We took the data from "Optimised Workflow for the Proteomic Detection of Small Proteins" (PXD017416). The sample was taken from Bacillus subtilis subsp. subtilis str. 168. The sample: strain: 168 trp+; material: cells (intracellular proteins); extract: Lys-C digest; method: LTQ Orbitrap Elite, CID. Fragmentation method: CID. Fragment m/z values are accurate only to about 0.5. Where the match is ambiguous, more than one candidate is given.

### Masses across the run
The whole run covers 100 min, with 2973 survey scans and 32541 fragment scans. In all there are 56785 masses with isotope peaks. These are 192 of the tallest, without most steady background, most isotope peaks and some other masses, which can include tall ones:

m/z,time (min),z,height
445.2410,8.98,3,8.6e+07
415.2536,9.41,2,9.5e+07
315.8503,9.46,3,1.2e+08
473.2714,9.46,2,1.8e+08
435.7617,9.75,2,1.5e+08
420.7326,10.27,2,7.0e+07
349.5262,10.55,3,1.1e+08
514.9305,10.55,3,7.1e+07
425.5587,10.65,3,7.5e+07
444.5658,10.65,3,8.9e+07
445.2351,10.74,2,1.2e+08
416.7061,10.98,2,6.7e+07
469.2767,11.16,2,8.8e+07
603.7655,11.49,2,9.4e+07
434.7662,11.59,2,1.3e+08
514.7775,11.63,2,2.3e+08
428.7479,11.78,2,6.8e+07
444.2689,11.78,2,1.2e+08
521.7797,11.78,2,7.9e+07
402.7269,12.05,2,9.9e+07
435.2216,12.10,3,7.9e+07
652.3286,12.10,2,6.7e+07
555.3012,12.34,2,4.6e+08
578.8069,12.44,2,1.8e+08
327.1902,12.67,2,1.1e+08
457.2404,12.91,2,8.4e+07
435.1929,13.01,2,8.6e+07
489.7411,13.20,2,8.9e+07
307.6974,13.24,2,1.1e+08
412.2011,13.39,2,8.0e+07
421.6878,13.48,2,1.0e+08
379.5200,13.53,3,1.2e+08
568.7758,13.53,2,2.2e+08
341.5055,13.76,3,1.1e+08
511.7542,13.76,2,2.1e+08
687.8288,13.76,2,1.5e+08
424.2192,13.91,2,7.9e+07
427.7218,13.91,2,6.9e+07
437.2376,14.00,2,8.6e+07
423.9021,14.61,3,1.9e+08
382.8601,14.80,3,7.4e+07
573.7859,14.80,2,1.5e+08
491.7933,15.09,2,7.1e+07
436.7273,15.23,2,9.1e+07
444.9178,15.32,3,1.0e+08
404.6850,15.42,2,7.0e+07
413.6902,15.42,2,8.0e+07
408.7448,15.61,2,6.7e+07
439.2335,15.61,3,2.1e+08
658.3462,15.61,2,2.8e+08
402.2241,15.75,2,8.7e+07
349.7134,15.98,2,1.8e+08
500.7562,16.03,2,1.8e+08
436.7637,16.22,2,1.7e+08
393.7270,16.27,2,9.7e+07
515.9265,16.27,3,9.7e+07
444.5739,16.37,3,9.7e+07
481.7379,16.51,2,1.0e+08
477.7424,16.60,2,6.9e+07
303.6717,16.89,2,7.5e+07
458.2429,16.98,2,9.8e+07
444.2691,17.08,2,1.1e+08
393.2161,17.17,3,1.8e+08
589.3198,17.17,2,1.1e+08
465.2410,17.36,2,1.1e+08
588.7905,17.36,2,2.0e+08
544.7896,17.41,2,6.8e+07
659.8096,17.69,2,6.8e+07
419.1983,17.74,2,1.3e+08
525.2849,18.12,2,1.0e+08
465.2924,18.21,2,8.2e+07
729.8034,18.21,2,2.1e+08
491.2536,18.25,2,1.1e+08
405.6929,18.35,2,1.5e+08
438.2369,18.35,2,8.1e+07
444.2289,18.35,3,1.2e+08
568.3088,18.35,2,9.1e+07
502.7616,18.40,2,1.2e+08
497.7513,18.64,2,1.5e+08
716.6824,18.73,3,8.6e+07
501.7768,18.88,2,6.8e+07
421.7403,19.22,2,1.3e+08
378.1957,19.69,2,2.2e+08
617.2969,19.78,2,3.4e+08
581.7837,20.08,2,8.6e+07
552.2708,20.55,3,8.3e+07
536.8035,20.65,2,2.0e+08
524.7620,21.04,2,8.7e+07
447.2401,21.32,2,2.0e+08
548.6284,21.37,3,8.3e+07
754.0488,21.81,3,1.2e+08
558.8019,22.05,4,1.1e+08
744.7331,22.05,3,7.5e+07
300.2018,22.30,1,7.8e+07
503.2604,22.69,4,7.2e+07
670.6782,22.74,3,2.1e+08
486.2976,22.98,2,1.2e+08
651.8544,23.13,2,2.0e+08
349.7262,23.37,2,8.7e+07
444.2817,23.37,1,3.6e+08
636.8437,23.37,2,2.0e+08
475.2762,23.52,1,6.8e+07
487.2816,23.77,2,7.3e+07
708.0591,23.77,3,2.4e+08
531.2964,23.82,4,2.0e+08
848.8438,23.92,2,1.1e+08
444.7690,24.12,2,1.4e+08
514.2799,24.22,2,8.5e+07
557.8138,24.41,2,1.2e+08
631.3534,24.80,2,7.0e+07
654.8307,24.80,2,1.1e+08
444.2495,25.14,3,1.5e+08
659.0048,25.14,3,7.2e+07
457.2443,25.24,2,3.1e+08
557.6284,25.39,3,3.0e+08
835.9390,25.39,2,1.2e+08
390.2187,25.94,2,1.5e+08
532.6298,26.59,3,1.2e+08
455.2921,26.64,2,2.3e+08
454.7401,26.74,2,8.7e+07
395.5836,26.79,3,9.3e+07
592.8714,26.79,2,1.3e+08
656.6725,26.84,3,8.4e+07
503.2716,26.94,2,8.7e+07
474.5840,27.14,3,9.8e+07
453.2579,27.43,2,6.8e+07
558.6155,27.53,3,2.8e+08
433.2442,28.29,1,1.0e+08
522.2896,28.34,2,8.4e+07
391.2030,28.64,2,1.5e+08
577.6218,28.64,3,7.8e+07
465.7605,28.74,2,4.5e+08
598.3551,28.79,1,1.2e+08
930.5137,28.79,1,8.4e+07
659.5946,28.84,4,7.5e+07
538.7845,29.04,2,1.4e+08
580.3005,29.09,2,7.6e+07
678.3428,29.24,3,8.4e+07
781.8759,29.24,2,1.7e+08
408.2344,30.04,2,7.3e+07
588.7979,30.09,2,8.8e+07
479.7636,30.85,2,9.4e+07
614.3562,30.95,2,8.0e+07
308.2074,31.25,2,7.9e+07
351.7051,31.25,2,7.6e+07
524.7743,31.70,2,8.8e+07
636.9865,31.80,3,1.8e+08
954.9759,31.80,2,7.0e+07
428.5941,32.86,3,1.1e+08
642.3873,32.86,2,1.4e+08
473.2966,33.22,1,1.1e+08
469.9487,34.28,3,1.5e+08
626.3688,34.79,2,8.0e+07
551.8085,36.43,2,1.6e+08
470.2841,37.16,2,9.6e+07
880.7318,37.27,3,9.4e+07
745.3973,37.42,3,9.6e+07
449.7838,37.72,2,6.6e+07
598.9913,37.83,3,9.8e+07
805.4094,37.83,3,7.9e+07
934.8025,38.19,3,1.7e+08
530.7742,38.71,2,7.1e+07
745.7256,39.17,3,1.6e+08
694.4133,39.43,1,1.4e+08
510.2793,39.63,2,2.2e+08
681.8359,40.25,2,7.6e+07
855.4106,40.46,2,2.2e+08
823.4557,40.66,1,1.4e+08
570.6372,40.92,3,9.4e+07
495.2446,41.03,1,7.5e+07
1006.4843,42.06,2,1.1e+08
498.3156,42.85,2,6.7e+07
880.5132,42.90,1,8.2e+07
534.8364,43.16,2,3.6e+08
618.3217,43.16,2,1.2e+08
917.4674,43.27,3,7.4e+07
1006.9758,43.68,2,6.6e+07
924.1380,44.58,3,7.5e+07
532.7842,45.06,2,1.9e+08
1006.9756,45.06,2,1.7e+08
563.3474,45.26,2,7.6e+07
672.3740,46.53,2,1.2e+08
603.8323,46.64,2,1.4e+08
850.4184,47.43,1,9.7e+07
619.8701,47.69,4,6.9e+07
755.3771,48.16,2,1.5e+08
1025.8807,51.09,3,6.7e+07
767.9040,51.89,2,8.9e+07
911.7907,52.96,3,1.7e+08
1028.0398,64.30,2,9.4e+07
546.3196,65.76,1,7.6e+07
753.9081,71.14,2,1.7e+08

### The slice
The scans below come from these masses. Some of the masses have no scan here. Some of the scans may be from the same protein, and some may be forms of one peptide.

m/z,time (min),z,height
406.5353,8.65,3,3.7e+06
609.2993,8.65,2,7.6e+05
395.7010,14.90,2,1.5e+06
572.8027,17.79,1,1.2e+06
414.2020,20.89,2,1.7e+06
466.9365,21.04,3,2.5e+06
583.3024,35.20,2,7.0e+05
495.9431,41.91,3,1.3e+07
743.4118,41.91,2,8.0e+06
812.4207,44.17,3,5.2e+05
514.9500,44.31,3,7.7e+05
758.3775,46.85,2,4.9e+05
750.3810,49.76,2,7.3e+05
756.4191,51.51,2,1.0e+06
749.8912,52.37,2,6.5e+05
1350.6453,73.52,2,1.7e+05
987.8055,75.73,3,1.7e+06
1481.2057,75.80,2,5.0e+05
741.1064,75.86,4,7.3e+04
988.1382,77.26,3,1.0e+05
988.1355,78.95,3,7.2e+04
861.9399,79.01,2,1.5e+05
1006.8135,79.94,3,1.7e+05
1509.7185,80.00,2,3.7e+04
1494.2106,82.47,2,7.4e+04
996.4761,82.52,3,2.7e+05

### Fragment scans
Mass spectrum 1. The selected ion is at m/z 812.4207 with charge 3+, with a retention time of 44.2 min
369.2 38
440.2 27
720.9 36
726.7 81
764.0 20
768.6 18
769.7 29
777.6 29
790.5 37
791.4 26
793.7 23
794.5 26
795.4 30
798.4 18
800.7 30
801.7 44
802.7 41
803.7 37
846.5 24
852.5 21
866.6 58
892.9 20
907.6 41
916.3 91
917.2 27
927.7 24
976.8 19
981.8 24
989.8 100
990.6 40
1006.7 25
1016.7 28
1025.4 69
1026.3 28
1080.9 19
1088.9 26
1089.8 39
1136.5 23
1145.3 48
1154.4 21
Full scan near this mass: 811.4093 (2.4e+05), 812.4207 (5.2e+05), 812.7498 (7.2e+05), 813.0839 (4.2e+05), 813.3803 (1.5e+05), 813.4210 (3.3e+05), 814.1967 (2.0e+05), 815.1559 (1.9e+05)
ID: EEQAFVEGRVTTLENMIRNAK (90%)
Protein: Transcription elongation factor GreA (greA, P80240)
Peak labels:
369.2 38 b3-H2O
440.2 27 b4-H2O
720.9 36 unassigned
726.7 81 y19^3+
764.0 20 unassigned
768.6 18 unassigned
769.7 29 y20^3+
777.6 29 unassigned
790.5 37 unassigned
791.4 26 unassigned
793.7 23 unassigned
794.5 26 unassigned
795.4 30 b14^2+
798.4 18 unassigned
800.7 30 unassigned
801.7 44 y14^2+
802.7 41 unassigned
803.7 37 unassigned
846.5 24 y7
852.5 21 b15^2+
866.6 58 y15^2+
892.9 20 unassigned
907.6 41 unassigned
916.3 91 y16^2+
917.2 27 unassigned
927.7 24 unassigned
976.8 19 unassigned
981.8 24 unassigned
989.8 100 y17^2+
990.6 40 unassigned
1006.7 25 unassigned
1016.7 28 unassigned
1025.4 69 y18^2+
1026.3 28 unassigned
1080.9 19 unassigned
1088.9 26 y19^2+ or y9
1089.8 39 unassigned
1136.5 23 unassigned
1145.3 48 b20^2+
1154.4 21 unassigned

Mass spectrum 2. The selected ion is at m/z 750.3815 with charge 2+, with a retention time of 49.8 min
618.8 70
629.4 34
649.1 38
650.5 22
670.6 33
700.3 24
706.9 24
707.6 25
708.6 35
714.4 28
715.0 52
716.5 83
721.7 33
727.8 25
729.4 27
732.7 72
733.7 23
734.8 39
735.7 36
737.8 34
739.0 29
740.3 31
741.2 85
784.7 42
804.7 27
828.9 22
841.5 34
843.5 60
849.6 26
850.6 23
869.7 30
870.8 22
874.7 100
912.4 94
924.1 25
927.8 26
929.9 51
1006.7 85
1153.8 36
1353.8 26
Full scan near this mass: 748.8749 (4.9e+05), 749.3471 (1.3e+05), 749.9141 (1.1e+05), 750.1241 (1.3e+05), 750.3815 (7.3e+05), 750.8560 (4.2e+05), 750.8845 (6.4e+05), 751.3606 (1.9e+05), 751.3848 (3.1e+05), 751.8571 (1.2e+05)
ID: MNTFYDVQQLLK (90%)
Protein: Uncharacterized protein YqgQ (yqgQ, P54494)
Peak labels:
618.8 70 unassigned
629.4 34 y5
649.1 38 unassigned
650.5 22 unassigned
670.6 33 unassigned
700.3 24 unassigned
706.9 24 unassigned
707.6 25 unassigned
708.6 35 unassigned
714.4 28 unassigned
715.0 52 unassigned
716.5 83 unassigned
721.7 33 unassigned
727.8 25 unassigned
729.4 27 unassigned
732.7 72 unassigned
733.7 23 unassigned
734.8 39 unassigned
735.7 36 unassigned
737.8 34 unassigned
739.0 29 unassigned
740.3 31 unassigned
741.2 85 precursor-H2O^2+
784.7 42 unassigned
804.7 27 unassigned
828.9 22 unassigned
841.5 34 unassigned
843.5 60 y7
849.6 26 unassigned
850.6 23 unassigned
869.7 30 unassigned
870.8 22 unassigned
874.7 100 unassigned
912.4 94 unassigned
924.1 25 unassigned
927.8 26 unassigned
929.9 51 unassigned
1006.7 85 y8
1153.8 36 y9
1353.8 26 b11

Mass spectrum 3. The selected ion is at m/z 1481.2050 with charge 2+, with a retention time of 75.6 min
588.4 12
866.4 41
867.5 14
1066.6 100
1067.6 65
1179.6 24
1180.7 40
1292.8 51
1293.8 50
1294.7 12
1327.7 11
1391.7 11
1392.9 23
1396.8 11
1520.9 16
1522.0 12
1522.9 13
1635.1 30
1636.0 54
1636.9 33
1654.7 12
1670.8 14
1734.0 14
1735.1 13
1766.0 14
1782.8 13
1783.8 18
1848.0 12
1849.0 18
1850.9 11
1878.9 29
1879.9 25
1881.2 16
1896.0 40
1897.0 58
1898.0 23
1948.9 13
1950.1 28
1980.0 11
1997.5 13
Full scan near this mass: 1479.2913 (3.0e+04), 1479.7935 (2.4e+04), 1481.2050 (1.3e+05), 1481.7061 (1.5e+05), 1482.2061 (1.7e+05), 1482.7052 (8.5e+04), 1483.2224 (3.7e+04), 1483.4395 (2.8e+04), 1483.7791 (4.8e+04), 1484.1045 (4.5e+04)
ID: FNFSDDSAETNVNEVLITVYDALQEK (90%)
Protein: UPF0297 protein YrzL (yrzL, Q7WY61)
Peak labels:
588.4 12 y5
866.4 41 y7 or b8-H2O
867.5 14 unassigned
1066.6 100 y9
1067.6 65 y9 M+1
1179.6 24 y10
1180.7 40 unassigned
1292.8 51 y11
1293.8 50 y11 M+1
1294.7 12 unassigned
1327.7 11 b12
1391.7 11 y12
1392.9 23 unassigned
1396.8 11 unassigned
1520.9 16 y13
1522.0 12 y13 M+1
1522.9 13 unassigned
1635.1 30 y14
1636.0 54 unassigned
1636.9 33 unassigned
1654.7 12 unassigned
1670.8 14 unassigned
1734.0 14 y15
1735.1 13 y15 M+1
1766.0 14 unassigned
1782.8 13 b16
1783.8 18 unassigned
1848.0 12 y16
1849.0 18 unassigned
1850.9 11 unassigned
1878.9 29 b17-NH3
1879.9 25 b17-NH3 M+1
1881.2 16 unassigned
1896.0 40 b17
1897.0 58 b17 M+1
1898.0 23 unassigned
1948.9 13 unassigned
1950.1 28 unassigned
1980.0 11 b18-NH3
1997.5 13 unassigned

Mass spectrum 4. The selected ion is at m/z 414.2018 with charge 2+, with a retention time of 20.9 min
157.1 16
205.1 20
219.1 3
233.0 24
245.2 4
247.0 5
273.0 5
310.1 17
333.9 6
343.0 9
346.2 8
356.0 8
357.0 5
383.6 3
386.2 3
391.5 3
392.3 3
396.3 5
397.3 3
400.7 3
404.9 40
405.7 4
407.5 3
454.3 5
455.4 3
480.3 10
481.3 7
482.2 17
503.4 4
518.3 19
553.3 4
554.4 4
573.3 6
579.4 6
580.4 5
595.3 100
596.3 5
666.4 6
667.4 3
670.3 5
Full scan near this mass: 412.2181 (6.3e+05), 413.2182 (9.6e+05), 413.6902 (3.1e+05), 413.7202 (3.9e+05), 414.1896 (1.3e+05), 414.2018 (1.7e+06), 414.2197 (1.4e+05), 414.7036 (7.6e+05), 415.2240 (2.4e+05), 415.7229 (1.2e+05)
ID: TMLGDYK (85%)
Protein: Protein YwqI (ywqI, P96721)
Peak labels:
157.1 16 unassigned
205.1 20 a2
219.1 3 unassigned
233.0 24 b2
245.2 4 unassigned
247.0 5 unassigned
273.0 5 unassigned
310.1 17 y2
333.9 6 unassigned
343.0 9 unassigned
346.2 8 b3
356.0 8 unassigned
357.0 5 unassigned
383.6 3 unassigned
386.2 3 unassigned
391.5 3 unassigned
392.3 3 unassigned
396.3 5 unassigned
397.3 3 unassigned
400.7 3 unassigned
404.9 40 precursor-H2O^2+
405.7 4 unassigned
407.5 3 unassigned
454.3 5 unassigned
455.4 3 unassigned
480.3 10 unassigned
481.3 7 unassigned
482.2 17 y4
503.4 4 unassigned
518.3 19 b5
553.3 4 unassigned
554.4 4 unassigned
573.3 6 unassigned
579.4 6 unassigned
580.4 5 unassigned
595.3 100 y5
596.3 5 y5 M+1
666.4 6 unassigned
667.4 3 unassigned
670.3 5 unassigned

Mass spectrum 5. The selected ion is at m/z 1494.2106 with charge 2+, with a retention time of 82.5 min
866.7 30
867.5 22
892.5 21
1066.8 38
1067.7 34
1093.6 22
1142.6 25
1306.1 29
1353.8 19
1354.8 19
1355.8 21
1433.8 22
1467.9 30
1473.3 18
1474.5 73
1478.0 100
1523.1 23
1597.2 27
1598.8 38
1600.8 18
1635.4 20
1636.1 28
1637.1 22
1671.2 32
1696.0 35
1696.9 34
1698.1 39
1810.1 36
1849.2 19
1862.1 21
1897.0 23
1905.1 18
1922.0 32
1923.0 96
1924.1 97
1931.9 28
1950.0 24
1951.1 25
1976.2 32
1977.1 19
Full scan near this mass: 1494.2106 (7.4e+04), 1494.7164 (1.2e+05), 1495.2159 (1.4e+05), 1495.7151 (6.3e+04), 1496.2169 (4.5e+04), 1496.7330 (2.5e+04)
ID: [Delta:H(2)C(2)]-FNFSDDSAETNVNEVLITVYDALQEK (40%)
Protein: UPF0297 protein YrzL (yrzL, Q7WY61), if the peptide is right
Peak labels:
866.7 30 y7
867.5 22 unassigned
892.5 21 b8-H2O
1066.8 38 y9
1067.7 34 unassigned
1093.6 22 unassigned
1142.6 25 unassigned
1306.1 29 unassigned
1353.8 19 b12
1354.8 19 b12 M+1
1355.8 21 unassigned
1433.8 22 unassigned
1467.9 30 b13
1473.3 18 unassigned
1474.5 73 unassigned
1478.0 100 unassigned
1523.1 23 unassigned
1597.2 27 unassigned
1598.8 38 unassigned
1600.8 18 unassigned
1635.4 20 unassigned
1636.1 28 unassigned
1637.1 22 unassigned
1671.2 32 unassigned
1696.0 35 b15
1696.9 34 b15 M+1
1698.1 39 unassigned
1810.1 36 unassigned
1849.2 19 unassigned
1862.1 21 unassigned
1897.0 23 unassigned
1905.1 18 b17-NH3
1922.0 32 b17
1923.0 96 unassigned
1924.1 97 unassigned
1931.9 28 unassigned
1950.0 24 unassigned
1951.1 25 unassigned
1976.2 32 unassigned
1977.1 19 unassigned

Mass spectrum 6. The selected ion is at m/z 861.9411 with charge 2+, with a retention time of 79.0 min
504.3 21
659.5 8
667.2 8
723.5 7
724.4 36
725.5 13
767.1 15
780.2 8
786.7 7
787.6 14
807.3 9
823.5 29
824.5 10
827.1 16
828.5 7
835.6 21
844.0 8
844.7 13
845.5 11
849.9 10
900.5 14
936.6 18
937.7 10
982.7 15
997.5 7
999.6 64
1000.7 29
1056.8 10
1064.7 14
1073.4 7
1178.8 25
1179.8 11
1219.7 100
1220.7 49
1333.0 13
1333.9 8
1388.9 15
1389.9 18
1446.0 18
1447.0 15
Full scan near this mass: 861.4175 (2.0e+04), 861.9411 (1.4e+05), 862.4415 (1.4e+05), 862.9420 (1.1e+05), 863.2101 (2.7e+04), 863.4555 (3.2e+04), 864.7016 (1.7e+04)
ID: GYNPINQIVGYLLSGD (99%)
Protein: UPF0297 protein YrzL (yrzL, Q7WY61)
Peak labels:
504.3 21 y5
659.5 8 b6
667.2 8 unassigned
723.5 7 unassigned
724.4 36 y7
725.5 13 y7 M+1
767.1 15 unassigned
780.2 8 unassigned
786.7 7 unassigned
787.6 14 b7
807.3 9 unassigned
823.5 29 y8
824.5 10 y8 M+1
827.1 16 unassigned
828.5 7 unassigned
835.6 21 unassigned
844.0 8 unassigned
844.7 13 unassigned
845.5 11 unassigned
849.9 10 unassigned
900.5 14 b8
936.6 18 y9
937.7 10 y9 M+1
982.7 15 unassigned
997.5 7 unassigned
999.6 64 b9
1000.7 29 b9 M+1
1056.8 10 b10
1064.7 14 y10
1073.4 7 unassigned
1178.8 25 y11
1179.8 11 y11 M+1
1219.7 100 b11
1220.7 49 b11 M+1
1333.0 13 unassigned
1333.9 8 unassigned
1388.9 15 y13
1389.9 18 unassigned
1446.0 18 b13
1447.0 15 b13 M+1

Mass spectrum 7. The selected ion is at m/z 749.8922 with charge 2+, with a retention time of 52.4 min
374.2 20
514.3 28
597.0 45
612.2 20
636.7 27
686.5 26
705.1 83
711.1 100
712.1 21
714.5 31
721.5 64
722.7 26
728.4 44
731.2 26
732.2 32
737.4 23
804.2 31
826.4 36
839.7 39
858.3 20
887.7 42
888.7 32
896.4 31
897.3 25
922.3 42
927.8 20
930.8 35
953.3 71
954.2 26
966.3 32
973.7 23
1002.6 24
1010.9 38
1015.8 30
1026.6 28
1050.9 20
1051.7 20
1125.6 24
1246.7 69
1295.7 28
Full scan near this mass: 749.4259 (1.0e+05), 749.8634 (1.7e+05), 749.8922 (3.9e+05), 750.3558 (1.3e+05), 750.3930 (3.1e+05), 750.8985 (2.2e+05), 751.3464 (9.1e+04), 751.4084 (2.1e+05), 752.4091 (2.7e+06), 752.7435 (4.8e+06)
ID: [Delta:H(2)C(2)]-IIEDDGGSNVVGLGK (75%)
Protein: Transcription elongation factor GreA (greA, P80240), if the peptide is right
Peak labels:
374.2 20 y4
514.3 28 unassigned
597.0 45 unassigned
612.2 20 b5
636.7 27 unassigned
686.5 26 y7
705.1 83 unassigned
711.1 100 unassigned
712.1 21 unassigned
714.5 31 unassigned
721.5 64 unassigned
722.7 26 unassigned
728.4 44 unassigned
731.2 26 unassigned
732.2 32 unassigned
737.4 23 unassigned
804.2 31 unassigned
826.4 36 unassigned
839.7 39 unassigned
858.3 20 unassigned
887.7 42 y10
888.7 32 unassigned
896.4 31 unassigned
897.3 25 unassigned
922.3 42 unassigned
927.8 20 unassigned
930.8 35 unassigned
953.3 71 unassigned
954.2 26 unassigned
966.3 32 unassigned
973.7 23 unassigned
1002.6 24 y11
1010.9 38 unassigned
1015.8 30 unassigned
1026.6 28 b10
1050.9 20 unassigned
1051.7 20 unassigned
1125.6 24 b11
1246.7 69 y13
1295.7 28 b13

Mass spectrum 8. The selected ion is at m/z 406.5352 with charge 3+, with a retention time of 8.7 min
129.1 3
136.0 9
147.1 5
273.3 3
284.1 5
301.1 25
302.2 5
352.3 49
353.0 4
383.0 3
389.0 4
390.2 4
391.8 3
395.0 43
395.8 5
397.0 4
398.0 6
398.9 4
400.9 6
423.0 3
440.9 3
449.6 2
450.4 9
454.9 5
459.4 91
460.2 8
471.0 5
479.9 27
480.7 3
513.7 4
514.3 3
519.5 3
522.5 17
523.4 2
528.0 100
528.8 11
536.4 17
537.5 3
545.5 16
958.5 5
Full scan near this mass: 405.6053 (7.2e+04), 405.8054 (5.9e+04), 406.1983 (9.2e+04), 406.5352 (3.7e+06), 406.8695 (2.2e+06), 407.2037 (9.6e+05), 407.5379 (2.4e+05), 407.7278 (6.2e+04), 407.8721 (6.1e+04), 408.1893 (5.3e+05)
ID: YHEREENIK (99%)
Protein: Protein YwqI (ywqI, P96721)
Peak labels:
129.1 3 y1-H2O
136.0 9 immonium Y
147.1 5 y1
273.3 3 a2
284.1 5 unassigned
301.1 25 b2
302.2 5 unassigned
352.3 49 y8^3+
353.0 4 unassigned
383.0 3 unassigned
389.0 4 unassigned
390.2 4 unassigned
391.8 3 unassigned
395.0 43 y6^2+
395.8 5 unassigned
397.0 4 unassigned
398.0 6 unassigned
398.9 4 unassigned
400.9 6 unassigned
423.0 3 b6^2+
440.9 3 unassigned
449.6 2 unassigned
450.4 9 y7-H2O^2+
454.9 5 unassigned
459.4 91 y7^2+
460.2 8 unassigned
471.0 5 unassigned
479.9 27 b7^2+
480.7 3 unassigned
513.7 4 unassigned
514.3 3 unassigned
519.5 3 unassigned
522.5 17 unassigned
523.4 2 unassigned
528.0 100 y8^2+
528.8 11 unassigned
536.4 17 b8^2+
537.5 3 unassigned
545.5 16 unassigned
958.5 5 b7

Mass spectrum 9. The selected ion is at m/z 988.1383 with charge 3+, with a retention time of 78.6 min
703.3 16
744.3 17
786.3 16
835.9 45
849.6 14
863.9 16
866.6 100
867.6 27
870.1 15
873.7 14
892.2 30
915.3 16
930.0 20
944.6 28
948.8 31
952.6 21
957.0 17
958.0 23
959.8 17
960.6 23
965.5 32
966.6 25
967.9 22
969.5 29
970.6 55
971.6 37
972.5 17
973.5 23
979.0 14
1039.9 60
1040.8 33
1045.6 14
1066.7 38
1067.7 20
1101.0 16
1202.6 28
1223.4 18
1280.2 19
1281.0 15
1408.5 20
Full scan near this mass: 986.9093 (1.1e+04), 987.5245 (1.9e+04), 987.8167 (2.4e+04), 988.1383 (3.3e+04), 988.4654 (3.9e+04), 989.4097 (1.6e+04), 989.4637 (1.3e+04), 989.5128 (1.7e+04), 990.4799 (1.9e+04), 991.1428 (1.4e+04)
ID: FNFSDDSAETN[Deamidated]VNEVLITVYDALQEK (40%) or FN[Deamidated]FSDDSAETNVNEVLITVYDALQEK (20%) or FNFSDDSAETNVN[Deamidated]EVLITVYDALQEK (15%)
Positional isomers that this scan does not fully resolve.
Protein: UPF0297 protein YrzL (yrzL, Q7WY61), if the peptide is right
Peak labels, taking the likeliest candidate:
703.3 16 y6
744.3 17 unassigned
786.3 16 b14^2+
835.9 45 b15^2+
849.6 14 unassigned
863.9 16 unassigned
866.6 100 y7
867.6 27 unassigned
870.1 15 unassigned
873.7 14 unassigned
892.2 30 unassigned
915.3 16 unassigned
930.0 20 unassigned
944.6 28 unassigned
948.8 31 b17^2+
952.6 21 unassigned
957.0 17 unassigned
958.0 23 unassigned
959.8 17 unassigned
960.6 23 unassigned
965.5 32 y8
966.6 25 y8 M+1
967.9 22 unassigned
969.5 29 unassigned
970.6 55 unassigned
971.6 37 unassigned
972.5 17 unassigned
973.5 23 unassigned
979.0 14 unassigned
1039.9 60 y18^2+ or b19-H2O^2+
1040.8 33 unassigned
1045.6 14 unassigned
1066.7 38 y9
1067.7 20 y9 M+1
1101.0 16 unassigned
1202.6 28 unassigned
1223.4 18 unassigned
1280.2 19 b23^2+
1281.0 15 unassigned
1408.5 20 y25^2+

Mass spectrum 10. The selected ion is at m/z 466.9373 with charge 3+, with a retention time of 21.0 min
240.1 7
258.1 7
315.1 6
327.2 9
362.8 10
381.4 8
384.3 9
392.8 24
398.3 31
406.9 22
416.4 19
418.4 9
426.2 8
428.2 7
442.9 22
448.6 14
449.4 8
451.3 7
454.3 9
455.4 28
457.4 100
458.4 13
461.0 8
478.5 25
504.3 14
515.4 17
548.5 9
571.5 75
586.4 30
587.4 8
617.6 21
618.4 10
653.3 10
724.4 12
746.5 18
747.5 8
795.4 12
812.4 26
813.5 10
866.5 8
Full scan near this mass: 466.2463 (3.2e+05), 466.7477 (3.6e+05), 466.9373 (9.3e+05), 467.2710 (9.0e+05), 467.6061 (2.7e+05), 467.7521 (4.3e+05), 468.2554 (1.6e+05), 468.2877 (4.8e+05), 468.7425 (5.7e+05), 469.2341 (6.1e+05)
ID: EQWARAAAVLRK (99%)
Protein: Uncharacterized protein YqgQ (yqgQ, P54494)
Peak labels:
240.1 7 b2-H2O
258.1 7 unassigned
315.1 6 unassigned
327.2 9 unassigned
362.8 10 b6-H2O^2+
381.4 8 y10^3+
384.3 9 unassigned
392.8 24 unassigned
398.3 31 y3-H2O or b7-H2O^2+
406.9 22 unassigned
416.4 19 y3
418.4 9 unassigned
426.2 8 b3-H2O
428.2 7 unassigned
442.9 22 b8^2+ or y8^2+
448.6 14 unassigned
449.4 8 unassigned
451.3 7 unassigned
454.3 9 unassigned
455.4 28 unassigned
457.4 100 unassigned
458.4 13 unassigned
461.0 8 precursor-H2O^3+
478.5 25 y9^2+
504.3 14 unassigned
515.4 17 y4
548.5 9 unassigned
571.5 75 y10^2+
586.4 30 y5
587.4 8 y5 M+1
617.6 21 unassigned
618.4 10 unassigned
653.3 10 b5-H2O
724.4 12 b6-H2O
746.5 18 unassigned
747.5 8 unassigned
795.4 12 unassigned
812.4 26 unassigned
813.5 10 unassigned
866.5 8 b8-H2O

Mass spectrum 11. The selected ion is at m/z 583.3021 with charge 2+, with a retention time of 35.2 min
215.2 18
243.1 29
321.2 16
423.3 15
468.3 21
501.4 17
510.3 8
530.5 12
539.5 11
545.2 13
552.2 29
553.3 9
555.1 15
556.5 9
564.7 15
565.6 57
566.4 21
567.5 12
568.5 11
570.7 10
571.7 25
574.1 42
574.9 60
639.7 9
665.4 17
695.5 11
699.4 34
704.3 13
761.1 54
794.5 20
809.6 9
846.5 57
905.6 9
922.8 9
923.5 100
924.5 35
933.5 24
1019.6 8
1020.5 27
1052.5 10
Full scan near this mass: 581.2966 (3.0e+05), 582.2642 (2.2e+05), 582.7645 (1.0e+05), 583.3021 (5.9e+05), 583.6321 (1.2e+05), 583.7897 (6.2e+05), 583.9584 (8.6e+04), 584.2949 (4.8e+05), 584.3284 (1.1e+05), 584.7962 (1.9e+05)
ID: LEQ[Deamidated]ELEYLK (99%)
Protein: Transcription elongation factor GreA (greA, P80240)
Peak labels:
215.2 18 a2
243.1 29 b2
321.2 16 unassigned
423.3 15 y3
468.3 21 unassigned
501.4 17 unassigned
510.3 8 unassigned
530.5 12 unassigned
539.5 11 unassigned
545.2 13 unassigned
552.2 29 y4
553.3 9 y4 M+1
555.1 15 unassigned
556.5 9 unassigned
564.7 15 unassigned
565.6 57 unassigned
566.4 21 unassigned
567.5 12 unassigned
568.5 11 unassigned
570.7 10 unassigned
571.7 25 unassigned
574.1 42 precursor-H2O^2+
574.9 60 unassigned
639.7 9 unassigned
665.4 17 y5
695.5 11 unassigned
699.4 34 unassigned
704.3 13 unassigned
761.1 54 unassigned
794.5 20 y6
809.6 9 unassigned
846.5 57 unassigned
905.6 9 unassigned
922.8 9 unassigned
923.5 100 y7
924.5 35 y7 M+1
933.5 24 unassigned
1019.6 8 b8
1020.5 27 unassigned
1052.5 10 y8

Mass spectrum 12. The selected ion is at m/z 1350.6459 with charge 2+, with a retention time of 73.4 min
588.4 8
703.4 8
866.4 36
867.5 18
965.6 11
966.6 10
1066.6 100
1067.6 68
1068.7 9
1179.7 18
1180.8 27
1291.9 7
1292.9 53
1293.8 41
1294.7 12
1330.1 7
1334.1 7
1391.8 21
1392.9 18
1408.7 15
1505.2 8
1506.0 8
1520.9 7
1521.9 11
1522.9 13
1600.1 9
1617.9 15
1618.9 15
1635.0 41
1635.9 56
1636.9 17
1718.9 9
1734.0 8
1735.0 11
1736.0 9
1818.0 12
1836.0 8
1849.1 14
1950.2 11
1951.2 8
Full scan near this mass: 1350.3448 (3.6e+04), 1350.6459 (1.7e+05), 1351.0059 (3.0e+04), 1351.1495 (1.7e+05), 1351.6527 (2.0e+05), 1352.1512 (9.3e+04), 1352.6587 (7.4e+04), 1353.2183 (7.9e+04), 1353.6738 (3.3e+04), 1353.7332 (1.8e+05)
Against scan 3, this peptide measures about 261.12 Da lighter. The peaks in common include that scan's y5, y10, y11, y12, y13, y14 and y15. Shifted by that mass: scan 3's b16 to 1521.9 (b14 here).
ID: FSDDSAETNVNEVLITVYDALQEK (90%)
Protein: UPF0297 protein YrzL (yrzL, Q7WY61)
Peak labels:
588.4 8 y5
703.4 8 y6
866.4 36 y7
867.5 18 y7 M+1
965.6 11 y8
966.6 10 unassigned
1066.6 100 b10 or y9
1067.6 68 unassigned
1068.7 9 unassigned
1179.7 18 y10
1180.8 27 b11
1291.9 7 b12-H2O
1292.9 53 y11
1293.8 41 y11 M+1
1294.7 12 unassigned
1330.1 7 unassigned
1334.1 7 unassigned
1391.8 21 y12
1392.9 18 y12 M+1
1408.7 15 b13
1505.2 8 unassigned
1506.0 8 unassigned
1520.9 7 y13
1521.9 11 b14
1522.9 13 b14 M+1
1600.1 9 unassigned
1617.9 15 b15-NH3 or y14-NH3
1618.9 15 unassigned
1635.0 41 y14
1635.9 56 unassigned
1636.9 17 unassigned
1718.9 9 b16-NH3
1734.0 8 y15
1735.0 11 y15 M+1
1736.0 9 unassigned
1818.0 12 b17-NH3
1836.0 8 unassigned
1849.1 14 unassigned
1950.2 11 unassigned
1951.2 8 unassigned

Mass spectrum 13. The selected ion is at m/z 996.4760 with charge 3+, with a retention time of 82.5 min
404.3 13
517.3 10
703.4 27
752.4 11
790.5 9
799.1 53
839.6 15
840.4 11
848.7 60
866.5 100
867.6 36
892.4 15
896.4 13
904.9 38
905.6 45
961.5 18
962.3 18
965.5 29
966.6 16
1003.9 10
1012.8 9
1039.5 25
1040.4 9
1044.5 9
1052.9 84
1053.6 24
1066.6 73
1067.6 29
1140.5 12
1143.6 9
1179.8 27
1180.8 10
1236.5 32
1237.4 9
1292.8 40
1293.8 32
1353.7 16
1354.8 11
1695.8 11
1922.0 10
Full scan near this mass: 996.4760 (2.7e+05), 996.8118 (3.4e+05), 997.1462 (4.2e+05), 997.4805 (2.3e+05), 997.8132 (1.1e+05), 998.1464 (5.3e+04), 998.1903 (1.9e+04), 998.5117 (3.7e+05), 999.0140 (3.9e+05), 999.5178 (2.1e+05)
Relative to scan 3, this peptide measures about 26.01 Da heavier. Shared peaks include that scan's y9 and y10. Shifted by that mass: that scan's b12 to 1353.7, b17 to 1922.0.
ID: [Delta:H(2)C(2)]-FNFSDDSAETNVNEVLITVYDALQEK (80%)
Protein: UPF0297 protein YrzL (yrzL, Q7WY61), if the peptide is right
Peak labels:
404.3 13 y3
517.3 10 y4
703.4 27 y6
752.4 11 b6
790.5 9 unassigned
799.1 53 b14^2+
839.6 15 b15-H2O^2+ or b7
840.4 11 unassigned
848.7 60 b15^2+
866.5 100 y7
867.6 36 unassigned
892.4 15 b8-H2O
896.4 13 unassigned
904.9 38 b16^2+
905.6 45 unassigned
961.5 18 b17^2+
962.3 18 unassigned
965.5 29 y8
966.6 16 y8 M+1
1003.9 10 unassigned
1012.8 9 unassigned
1039.5 25 b9
1040.4 9 b9 M+1
1044.5 9 unassigned
1052.9 84 b19-H2O^2+
1053.6 24 unassigned
1066.6 73 y9
1067.6 29 y9 M+1
1140.5 12 b10
1143.6 9 unassigned
1179.8 27 y10
1180.8 10 y10 M+1
1236.5 32 b22^2+ or b11-H2O
1237.4 9 unassigned
1292.8 40 y11 or b23^2+
1293.8 32 unassigned
1353.7 16 b12
1354.8 11 b12 M+1
1695.8 11 b15
1922.0 10 b17

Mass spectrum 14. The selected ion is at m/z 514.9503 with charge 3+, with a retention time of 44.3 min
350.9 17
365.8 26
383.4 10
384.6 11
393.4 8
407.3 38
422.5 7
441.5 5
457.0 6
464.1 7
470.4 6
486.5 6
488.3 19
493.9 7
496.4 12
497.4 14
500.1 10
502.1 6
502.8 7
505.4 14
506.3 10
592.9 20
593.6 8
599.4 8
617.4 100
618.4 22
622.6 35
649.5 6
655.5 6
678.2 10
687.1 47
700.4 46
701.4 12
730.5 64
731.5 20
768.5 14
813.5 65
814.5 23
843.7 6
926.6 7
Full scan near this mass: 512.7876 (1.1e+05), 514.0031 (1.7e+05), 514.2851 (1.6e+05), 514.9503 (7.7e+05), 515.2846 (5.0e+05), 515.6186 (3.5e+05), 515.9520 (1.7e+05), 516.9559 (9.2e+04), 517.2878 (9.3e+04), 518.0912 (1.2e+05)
ID: [Carbamidomethyl]-LERDELIEELVK (65%) or LE[Carbamidomethyl]RDELIEELVK (15%)
Positional isomers that this scan does not fully resolve.
Protein: UPF0297 protein YrzL (yrzL, Q7WY61), if the peptide is right
Peak labels, taking the likeliest candidate:
350.9 17 b5^2+
365.8 26 y6^2+
383.4 10 unassigned
384.6 11 unassigned
393.4 8 unassigned
407.3 38 b6^2+
422.5 7 y7^2+
441.5 5 unassigned
457.0 6 unassigned
464.1 7 b7^2+
470.4 6 y4-H2O
486.5 6 unassigned
488.3 19 y4
493.9 7 unassigned
496.4 12 unassigned
497.4 14 unassigned
500.1 10 unassigned
502.1 6 unassigned
502.8 7 unassigned
505.4 14 unassigned
506.3 10 unassigned
592.9 20 b9^2+
593.6 8 unassigned
599.4 8 y5-H2O
617.4 100 y5
618.4 22 y5 M+1
622.6 35 y10^2+
649.5 6 b10^2+
655.5 6 unassigned
678.2 10 unassigned
687.1 47 y11^2+
700.4 46 b5
701.4 12 b5 M+1
730.5 64 y6
731.5 20 y6 M+1
768.5 14 unassigned
813.5 65 b6
814.5 23 b6 M+1
843.7 6 y7
926.6 7 b7

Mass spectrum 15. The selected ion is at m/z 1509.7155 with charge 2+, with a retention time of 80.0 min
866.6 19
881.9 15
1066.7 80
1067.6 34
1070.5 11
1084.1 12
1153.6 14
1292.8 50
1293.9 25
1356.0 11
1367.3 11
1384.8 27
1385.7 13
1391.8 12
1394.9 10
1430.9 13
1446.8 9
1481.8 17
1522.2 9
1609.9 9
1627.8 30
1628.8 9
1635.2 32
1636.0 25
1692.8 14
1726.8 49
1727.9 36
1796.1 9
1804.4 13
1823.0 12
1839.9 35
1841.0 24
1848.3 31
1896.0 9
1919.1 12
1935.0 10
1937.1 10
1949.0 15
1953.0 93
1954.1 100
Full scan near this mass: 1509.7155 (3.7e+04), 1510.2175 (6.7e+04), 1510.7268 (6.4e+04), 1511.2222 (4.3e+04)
ID: [Carbamidomethyl]-FNFSDDSAETNVNEVLITVYDALQEK (30%)
Protein: UPF0297 protein YrzL (yrzL, Q7WY61), if the peptide is right
Peak labels:
866.6 19 y7
881.9 15 unassigned
1066.7 80 y9
1067.6 34 y9 M+1
1070.5 11 b9
1084.1 12 unassigned
1153.6 14 b10-H2O
1292.8 50 y11
1293.9 25 y11 M+1
1356.0 11 unassigned
1367.3 11 unassigned
1384.8 27 b12
1385.7 13 b12 M+1
1391.8 12 y12
1394.9 10 unassigned
1430.9 13 unassigned
1446.8 9 unassigned
1481.8 17 b13-NH3
1522.2 9 unassigned
1609.9 9 unassigned
1627.8 30 b14
1628.8 9 b14 M+1
1635.2 32 y14
1636.0 25 unassigned
1692.8 14 unassigned
1726.8 49 b15
1727.9 36 b15 M+1
1796.1 9 unassigned
1804.4 13 unassigned
1823.0 12 b16-NH3
1839.9 35 b16
1841.0 24 b16 M+1
1848.3 31 y16
1896.0 9 unassigned
1919.1 12 unassigned
1935.0 10 b17-H2O
1937.1 10 unassigned
1949.0 15 y17
1953.0 93 b17
1954.1 100 b17 M+1

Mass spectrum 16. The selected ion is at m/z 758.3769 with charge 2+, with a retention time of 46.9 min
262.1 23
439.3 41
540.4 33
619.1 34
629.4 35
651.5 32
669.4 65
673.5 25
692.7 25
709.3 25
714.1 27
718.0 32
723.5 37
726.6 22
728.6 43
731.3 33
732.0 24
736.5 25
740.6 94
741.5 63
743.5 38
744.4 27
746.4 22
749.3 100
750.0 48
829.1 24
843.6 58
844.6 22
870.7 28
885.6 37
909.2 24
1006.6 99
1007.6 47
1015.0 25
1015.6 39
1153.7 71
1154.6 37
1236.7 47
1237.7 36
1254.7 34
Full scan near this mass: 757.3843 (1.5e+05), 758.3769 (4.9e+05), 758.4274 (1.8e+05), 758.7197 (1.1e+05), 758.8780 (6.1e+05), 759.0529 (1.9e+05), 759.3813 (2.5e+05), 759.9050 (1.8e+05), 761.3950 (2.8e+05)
Against scan 2, the neutral mass is about 15.99 Da heavier. Shared peaks include that scan's y5, y7, y8 and y9.
ID: M[Oxidation]NTFYDVQQLLK (99%)
Protein: Uncharacterized protein YqgQ (yqgQ, P54494)
Peak labels:
262.1 23 b2
439.3 41 unassigned
540.4 33 unassigned
619.1 34 unassigned
629.4 35 y5
651.5 32 unassigned
669.4 65 unassigned
673.5 25 b5
692.7 25 unassigned
709.3 25 unassigned
714.1 27 unassigned
718.0 32 unassigned
723.5 37 unassigned
726.6 22 unassigned
728.6 43 y6
731.3 33 unassigned
732.0 24 unassigned
736.5 25 unassigned
740.6 94 unassigned
741.5 63 unassigned
743.5 38 unassigned
744.4 27 unassigned
746.4 22 unassigned
749.3 100 precursor-H2O^2+
750.0 48 unassigned
829.1 24 unassigned
843.6 58 y7
844.6 22 y7 M+1
870.7 28 unassigned
885.6 37 unassigned
909.2 24 unassigned
1006.6 99 y8
1007.6 47 y8 M+1
1015.0 25 unassigned
1015.6 39 b8
1153.7 71 y9
1154.6 37 y9 M+1
1236.7 47 unassigned
1237.7 36 unassigned
1254.7 34 y10

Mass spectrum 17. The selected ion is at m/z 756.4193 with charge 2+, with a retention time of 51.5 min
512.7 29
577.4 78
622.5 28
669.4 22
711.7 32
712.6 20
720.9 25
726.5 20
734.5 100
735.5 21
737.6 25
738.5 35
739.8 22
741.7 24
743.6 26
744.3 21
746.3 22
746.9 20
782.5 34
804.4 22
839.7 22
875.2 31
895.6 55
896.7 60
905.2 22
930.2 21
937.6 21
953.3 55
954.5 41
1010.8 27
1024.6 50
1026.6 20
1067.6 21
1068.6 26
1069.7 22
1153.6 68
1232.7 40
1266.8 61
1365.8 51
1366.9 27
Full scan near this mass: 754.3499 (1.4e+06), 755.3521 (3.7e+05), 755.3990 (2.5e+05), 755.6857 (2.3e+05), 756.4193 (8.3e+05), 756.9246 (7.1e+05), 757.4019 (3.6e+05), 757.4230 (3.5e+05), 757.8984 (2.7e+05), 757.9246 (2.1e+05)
ID: [Delta:H(2)C(2)]-LERDELIEELVK (65%)
Protein: UPF0297 protein YrzL (yrzL, Q7WY61), if the peptide is right
Peak labels:
512.7 29 unassigned
577.4 78 b9^2+
622.5 28 y10^2+
669.4 22 b5
711.7 32 unassigned
712.6 20 unassigned
720.9 25 unassigned
726.5 20 unassigned
734.5 100 unassigned
735.5 21 unassigned
737.6 25 unassigned
738.5 35 unassigned
739.8 22 unassigned
741.7 24 unassigned
743.6 26 unassigned
744.3 21 unassigned
746.3 22 unassigned
746.9 20 unassigned
782.5 34 b6
804.4 22 unassigned
839.7 22 unassigned
875.2 31 unassigned
895.6 55 b7
896.7 60 unassigned
905.2 22 unassigned
930.2 21 unassigned
937.6 21 unassigned
953.3 55 unassigned
954.5 41 unassigned
1010.8 27 unassigned
1024.6 50 b8
1026.6 20 unassigned
1067.6 21 unassigned
1068.6 26 unassigned
1069.7 22 unassigned
1153.6 68 b9
1232.7 40 unassigned
1266.8 61 b10
1365.8 51 b11
1366.9 27 b11 M+1

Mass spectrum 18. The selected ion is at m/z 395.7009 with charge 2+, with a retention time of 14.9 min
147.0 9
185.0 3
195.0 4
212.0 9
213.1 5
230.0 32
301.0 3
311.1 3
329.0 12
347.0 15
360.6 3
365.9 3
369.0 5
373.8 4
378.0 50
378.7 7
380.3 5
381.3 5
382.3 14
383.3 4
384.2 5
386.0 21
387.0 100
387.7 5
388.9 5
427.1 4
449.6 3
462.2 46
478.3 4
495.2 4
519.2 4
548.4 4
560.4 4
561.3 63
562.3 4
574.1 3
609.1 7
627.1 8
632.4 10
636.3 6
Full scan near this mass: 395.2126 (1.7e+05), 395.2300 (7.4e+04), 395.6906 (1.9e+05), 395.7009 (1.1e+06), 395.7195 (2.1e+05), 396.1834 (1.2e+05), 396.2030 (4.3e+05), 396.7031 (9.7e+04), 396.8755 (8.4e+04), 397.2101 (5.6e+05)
ID: DNVDSLK (90%)
Protein: Protein YwqI (ywqI, P96721)
Peak labels:
147.0 9 y1
185.0 3 unassigned
195.0 4 unassigned
212.0 9 b2-H2O
213.1 5 unassigned
230.0 32 b2
301.0 3 a3
311.1 3 b3-H2O
329.0 12 b3
347.0 15 y3
360.6 3 unassigned
365.9 3 unassigned
369.0 5 unassigned
373.8 4 unassigned
378.0 50 unassigned
378.7 7 unassigned
380.3 5 unassigned
381.3 5 unassigned
382.3 14 unassigned
383.3 4 unassigned
384.2 5 unassigned
386.0 21 unassigned
387.0 100 precursor-H2O^2+
387.7 5 unassigned
388.9 5 unassigned
427.1 4 b4-NH3
449.6 3 unassigned
462.2 46 y4
478.3 4 unassigned
495.2 4 unassigned
519.2 4 unassigned
548.4 4 unassigned
560.4 4 unassigned
561.3 63 y5
562.3 4 y5 M+1
574.1 3 unassigned
609.1 7 unassigned
627.1 8 unassigned
632.4 10 unassigned
636.3 6 unassigned

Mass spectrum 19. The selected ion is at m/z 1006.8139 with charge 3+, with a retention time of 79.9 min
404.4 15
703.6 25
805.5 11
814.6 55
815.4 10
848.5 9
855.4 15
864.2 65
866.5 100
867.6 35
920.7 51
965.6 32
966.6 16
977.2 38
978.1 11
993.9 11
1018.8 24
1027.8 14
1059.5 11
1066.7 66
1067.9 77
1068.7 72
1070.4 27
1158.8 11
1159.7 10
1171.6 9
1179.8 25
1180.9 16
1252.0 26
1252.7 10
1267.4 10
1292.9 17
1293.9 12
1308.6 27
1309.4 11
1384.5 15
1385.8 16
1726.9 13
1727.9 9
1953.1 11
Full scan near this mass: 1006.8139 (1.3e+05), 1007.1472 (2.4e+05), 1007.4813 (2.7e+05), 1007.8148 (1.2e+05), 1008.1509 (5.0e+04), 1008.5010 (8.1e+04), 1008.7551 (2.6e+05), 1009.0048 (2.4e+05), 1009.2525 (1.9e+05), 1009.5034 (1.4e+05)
ID: not identified

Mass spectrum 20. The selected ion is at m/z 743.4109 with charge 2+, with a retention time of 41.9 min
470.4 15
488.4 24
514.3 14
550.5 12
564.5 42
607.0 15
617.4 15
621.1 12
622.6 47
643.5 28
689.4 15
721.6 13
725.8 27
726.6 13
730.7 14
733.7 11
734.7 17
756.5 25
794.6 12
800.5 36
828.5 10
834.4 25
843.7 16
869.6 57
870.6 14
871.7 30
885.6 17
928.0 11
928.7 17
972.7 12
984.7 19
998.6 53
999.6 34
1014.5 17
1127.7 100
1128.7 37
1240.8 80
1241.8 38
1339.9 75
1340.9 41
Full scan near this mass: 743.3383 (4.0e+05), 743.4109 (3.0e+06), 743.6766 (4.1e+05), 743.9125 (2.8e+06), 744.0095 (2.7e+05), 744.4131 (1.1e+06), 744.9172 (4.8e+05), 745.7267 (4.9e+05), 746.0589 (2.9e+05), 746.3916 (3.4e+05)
ID: LERDELIEELVK (99%)
Protein: UPF0297 protein YrzL (yrzL, Q7WY61)
Peak labels:
470.4 15 y4-H2O
488.4 24 y4
514.3 14 b4
550.5 12 unassigned
564.5 42 b9^2+
607.0 15 unassigned
617.4 15 y5
621.1 12 b10^2+
622.6 47 y10^2+
643.5 28 b5
689.4 15 unassigned
721.6 13 unassigned
725.8 27 unassigned
726.6 13 unassigned
730.7 14 unassigned
733.7 11 unassigned
734.7 17 precursor-H2O^2+
756.5 25 b6
794.6 12 unassigned
800.5 36 unassigned
828.5 10 unassigned
834.4 25 unassigned
843.7 16 y7
869.6 57 b7
870.6 14 b7 M+1
871.7 30 unassigned
885.6 17 unassigned
928.0 11 unassigned
928.7 17 unassigned
972.7 12 y8
984.7 19 unassigned
998.6 53 b8
999.6 34 b8 M+1
1014.5 17 unassigned
1127.7 100 b9
1128.7 37 b9 M+1
1240.8 80 b10
1241.8 38 b10 M+1
1339.9 75 b11
1340.9 41 b11 M+1

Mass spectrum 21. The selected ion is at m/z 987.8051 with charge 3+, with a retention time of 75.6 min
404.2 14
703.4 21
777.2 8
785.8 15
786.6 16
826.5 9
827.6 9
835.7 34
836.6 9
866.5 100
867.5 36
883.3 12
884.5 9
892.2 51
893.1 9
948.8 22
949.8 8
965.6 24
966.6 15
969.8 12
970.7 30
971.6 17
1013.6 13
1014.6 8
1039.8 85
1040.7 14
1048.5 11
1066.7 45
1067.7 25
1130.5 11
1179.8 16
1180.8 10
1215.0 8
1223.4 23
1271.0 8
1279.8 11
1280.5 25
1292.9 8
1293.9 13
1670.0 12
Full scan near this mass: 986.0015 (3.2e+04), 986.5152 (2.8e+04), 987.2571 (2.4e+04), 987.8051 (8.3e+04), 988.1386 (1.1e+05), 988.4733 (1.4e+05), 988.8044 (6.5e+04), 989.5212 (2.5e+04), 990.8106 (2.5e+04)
Same neutral mass as scan 3, at another charge and at about the same time. Shared peaks include that scan's y9, y10 and y11.
ID: FNFSDDSAETNVNEVLITVYDALQEK (90%)
Protein: UPF0297 protein YrzL (yrzL, Q7WY61)
Peak labels:
404.2 14 y3
703.4 21 y6
777.2 8 b14-H2O^2+
785.8 15 b14^2+
786.6 16 unassigned
826.5 9 b15-H2O^2+
827.6 9 unassigned
835.7 34 b15^2+
836.6 9 unassigned
866.5 100 y7
867.5 36 y7 M+1
883.3 12 unassigned
884.5 9 unassigned
892.2 51 b16^2+
893.1 9 unassigned
948.8 22 b17^2+
949.8 8 unassigned
965.6 24 y8
966.6 15 y8 M+1
969.8 12 unassigned
970.7 30 unassigned
971.6 17 unassigned
1013.6 13 b9
1014.6 8 b9 M+1
1039.8 85 y18^2+
1040.7 14 unassigned
1048.5 11 b19^2+ or y9-H2O
1066.7 45 y9
1067.7 25 y9 M+1
1130.5 11 b20^2+
1179.8 16 y10
1180.8 10 y10 M+1
1215.0 8 unassigned
1223.4 23 b22^2+
1271.0 8 b23-H2O^2+
1279.8 11 b23^2+
1280.5 25 unassigned
1292.9 8 y11
1293.9 13 unassigned
1670.0 12 b15

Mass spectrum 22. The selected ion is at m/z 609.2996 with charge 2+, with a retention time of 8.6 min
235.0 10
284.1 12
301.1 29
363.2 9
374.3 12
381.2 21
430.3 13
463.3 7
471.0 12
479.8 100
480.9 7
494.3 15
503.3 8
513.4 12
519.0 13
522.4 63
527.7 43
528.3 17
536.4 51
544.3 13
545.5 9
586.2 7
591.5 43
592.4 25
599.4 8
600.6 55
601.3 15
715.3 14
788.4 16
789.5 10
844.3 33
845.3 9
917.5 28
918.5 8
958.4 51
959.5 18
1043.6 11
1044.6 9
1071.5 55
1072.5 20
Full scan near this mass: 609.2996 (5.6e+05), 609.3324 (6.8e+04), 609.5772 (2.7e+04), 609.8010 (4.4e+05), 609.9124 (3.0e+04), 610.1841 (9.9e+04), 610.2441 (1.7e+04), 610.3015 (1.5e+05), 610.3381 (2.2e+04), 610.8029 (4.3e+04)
Same neutral mass as scan 8, in a different charge state and at about the same time. Shared peaks include that scan's b2, b7, b7^2+, b8^2+ and y8^2+.
ID: YHEREENIK (99%)
Protein: Protein YwqI (ywqI, P96721)
Peak labels:
235.0 10 unassigned
284.1 12 unassigned
301.1 29 b2
363.2 9 unassigned
374.3 12 y3
381.2 21 unassigned
430.3 13 b3
463.3 7 unassigned
471.0 12 unassigned
479.8 100 b7^2+
480.9 7 unassigned
494.3 15 unassigned
503.3 8 y4
513.4 12 unassigned
519.0 13 unassigned
522.4 63 unassigned
527.7 43 y8^2+
528.3 17 unassigned
536.4 51 b8^2+
544.3 13 unassigned
545.5 9 unassigned
586.2 7 b4
591.5 43 unassigned
592.4 25 unassigned
599.4 8 unassigned
600.6 55 precursor-H2O^2+
601.3 15 unassigned
715.3 14 b5
788.4 16 y6
789.5 10 y6 M+1
844.3 33 b6
845.3 9 b6 M+1
917.5 28 y7
918.5 8 y7 M+1
958.4 51 b7
959.5 18 b7 M+1
1043.6 11 unassigned
1044.6 9 unassigned
1071.5 55 b8
1072.5 20 b8 M+1

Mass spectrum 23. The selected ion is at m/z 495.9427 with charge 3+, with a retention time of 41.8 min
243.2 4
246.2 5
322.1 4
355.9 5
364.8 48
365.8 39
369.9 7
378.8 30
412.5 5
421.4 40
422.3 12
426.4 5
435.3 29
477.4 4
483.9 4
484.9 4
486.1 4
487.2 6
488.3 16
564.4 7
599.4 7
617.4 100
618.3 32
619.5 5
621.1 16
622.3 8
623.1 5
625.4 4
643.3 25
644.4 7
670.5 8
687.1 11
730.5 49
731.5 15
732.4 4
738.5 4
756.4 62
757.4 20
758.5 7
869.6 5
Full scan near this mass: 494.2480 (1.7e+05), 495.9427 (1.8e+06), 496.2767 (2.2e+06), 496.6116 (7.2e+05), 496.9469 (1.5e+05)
Same neutral mass as scan 20, in a different charge state and at about the same time. The peaks in common include that scan's b5, b6, b7, b9^2+, b10^2+, y4 and y5.
ID: LERDELIEELVK (99%)
Protein: UPF0297 protein YrzL (yrzL, Q7WY61)
Peak labels:
243.2 4 b2
246.2 5 y2
322.1 4 b5^2+
355.9 5 unassigned
364.8 48 unassigned
365.8 39 unassigned
369.9 7 unassigned
378.8 30 b6^2+
412.5 5 unassigned
421.4 40 unassigned
422.3 12 unassigned
426.4 5 unassigned
435.3 29 b7^2+
477.4 4 unassigned
483.9 4 unassigned
484.9 4 unassigned
486.1 4 unassigned
487.2 6 unassigned
488.3 16 y4
564.4 7 b9^2+
599.4 7 y5-H2O
617.4 100 y5
618.3 32 y5 M+1
619.5 5 unassigned
621.1 16 b10^2+
622.3 8 unassigned
623.1 5 unassigned
625.4 4 b5-H2O
643.3 25 b5
644.4 7 b5 M+1
670.5 8 b11^2+
687.1 11 y11^2+
730.5 49 y6
731.5 15 y6 M+1
732.4 4 unassigned
738.5 4 unassigned
756.4 62 b6
757.4 20 b6 M+1
758.5 7 unassigned
869.6 5 b7

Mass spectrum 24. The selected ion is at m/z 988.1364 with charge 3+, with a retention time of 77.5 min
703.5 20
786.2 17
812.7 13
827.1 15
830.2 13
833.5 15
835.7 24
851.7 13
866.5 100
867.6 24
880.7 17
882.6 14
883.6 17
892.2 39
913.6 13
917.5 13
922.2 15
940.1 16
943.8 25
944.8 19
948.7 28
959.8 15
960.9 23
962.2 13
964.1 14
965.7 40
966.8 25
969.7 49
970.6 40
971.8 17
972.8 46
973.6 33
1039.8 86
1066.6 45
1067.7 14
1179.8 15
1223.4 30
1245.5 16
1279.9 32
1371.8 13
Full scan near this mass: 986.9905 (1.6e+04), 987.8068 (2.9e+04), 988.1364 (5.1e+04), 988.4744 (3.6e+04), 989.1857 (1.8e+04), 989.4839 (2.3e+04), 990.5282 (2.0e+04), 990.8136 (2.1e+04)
ID: FNFSDDSAETN[Deamidated]VNEVLITVYDALQEK (35%) or FN[Deamidated]FSDDSAETNVNEVLITVYDALQEK (25%) or FNFSDDSAETNVN[Deamidated]EVLITVYDALQEK (15%) or FNFSDDSAETNVNEVLITVYDALQEK picked at isotope +1 (10%)
Protein: UPF0297 protein YrzL (yrzL, Q7WY61)
Peak labels, taking the likeliest candidate:
703.5 20 y6
786.2 17 unassigned
812.7 13 unassigned
827.1 15 b15-H2O^2+
830.2 13 unassigned
833.5 15 unassigned
835.7 24 unassigned
851.7 13 unassigned
866.5 100 y7
867.6 24 unassigned
880.7 17 unassigned
882.6 14 unassigned
883.6 17 b16-H2O^2+
892.2 39 b16^2+
913.6 13 unassigned
917.5 13 unassigned
922.2 15 unassigned
940.1 16 b17-H2O^2+
943.8 25 unassigned
944.8 19 unassigned
948.7 28 unassigned
959.8 15 unassigned
960.9 23 unassigned
962.2 13 unassigned
964.1 14 unassigned
965.7 40 y8
966.8 25 y8 M+1
969.7 49 unassigned
970.6 40 unassigned
971.8 17 unassigned
972.8 46 unassigned
973.6 33 unassigned
1039.8 86 y18^2+ or b19-H2O^2+
1066.6 45 y9
1067.7 14 y9 M+1
1179.8 15 y10
1223.4 30 b22^2+
1245.5 16 unassigned
1279.9 32 b23^2+
1371.8 13 unassigned

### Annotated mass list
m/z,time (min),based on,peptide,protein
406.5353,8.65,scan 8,YHEREENIK,ywqI
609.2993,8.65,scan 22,YHEREENIK,ywqI
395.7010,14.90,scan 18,DNVDSLK,ywqI
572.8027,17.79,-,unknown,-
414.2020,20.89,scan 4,TMLGDYK,ywqI
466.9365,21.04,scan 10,EQWARAAAVLRK,yqgQ
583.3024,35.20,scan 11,LEQ[Deamidated]ELEYLK,greA
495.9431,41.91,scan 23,LERDELIEELVK,yrzL
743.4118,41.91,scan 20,LERDELIEELVK,yrzL
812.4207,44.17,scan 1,EEQAFVEGRVTTLENMIRNAK,greA
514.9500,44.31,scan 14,[Carbamidomethyl]-LERDELIEELVK (uncertain),"yrzL, if the peptide is right"
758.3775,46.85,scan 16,M[Oxidation]NTFYDVQQLLK,yqgQ
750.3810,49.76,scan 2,MNTFYDVQQLLK,yqgQ
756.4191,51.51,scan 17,[Delta:H(2)C(2)]-LERDELIEELVK (uncertain),"yrzL, if the peptide is right"
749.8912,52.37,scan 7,[Delta:H(2)C(2)]-IIEDDGGSNVVGLGK (uncertain),"greA, if the peptide is right"
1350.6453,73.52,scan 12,FSDDSAETNVNEVLITVYDALQEK,yrzL
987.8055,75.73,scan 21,FNFSDDSAETNVNEVLITVYDALQEK,yrzL
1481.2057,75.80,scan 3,FNFSDDSAETNVNEVLITVYDALQEK,yrzL
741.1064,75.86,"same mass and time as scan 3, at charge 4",FNFSDDSAETNVNEVLITVYDALQEK,yrzL
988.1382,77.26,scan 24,FNFSDDSAETN[Deamidated]VNEVLITVYDALQEK (modification uncertain),yrzL
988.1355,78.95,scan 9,FNFSDDSAETN[Deamidated]VNEVLITVYDALQEK (only a guess),"yrzL, if the peptide is right"
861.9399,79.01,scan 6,GYNPINQIVGYLLSGD,yrzL
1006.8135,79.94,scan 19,unknown,-
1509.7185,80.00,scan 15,[Carbamidomethyl]-FNFSDDSAETNVNEVLITVYDALQEK (only a guess),"yrzL, if the peptide is right"
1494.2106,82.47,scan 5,[Delta:H(2)C(2)]-FNFSDDSAETNVNEVLITVYDALQEK (only a guess),"yrzL, if the peptide is right"
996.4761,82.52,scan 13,[Delta:H(2)C(2)]-FNFSDDSAETNVNEVLITVYDALQEK (uncertain),"yrzL, if the peptide is right"

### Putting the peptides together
- Scans 1 and 11: 2 peptides of Transcription elongation factor GreA (greA, P80240). These scans cover residues 17-25 and 56-76 of its 157 residues. Scan 7 may belong here too.
- Scans 2, 10 and 16: 2 peptides of Uncharacterized protein YqgQ (yqgQ, P54494). These scans cover residues 1-12 and 46-57 of its 71 residues.
- Scans 3, 6, 12, 20, 21, 23 and 24: 4 peptides of UPF0297 protein YrzL (yrzL, Q7WY61). These scans cover residues 10-51 and 68-79 of its 88 residues. Scans 5, 9, 13, 14, 15 and 17 may belong here too.
- Scans 4, 8, 18 and 22: 3 peptides of Protein YwqI (ywqI, P96721). These scans cover residues 44-59 and 71-77 of its 86 residues.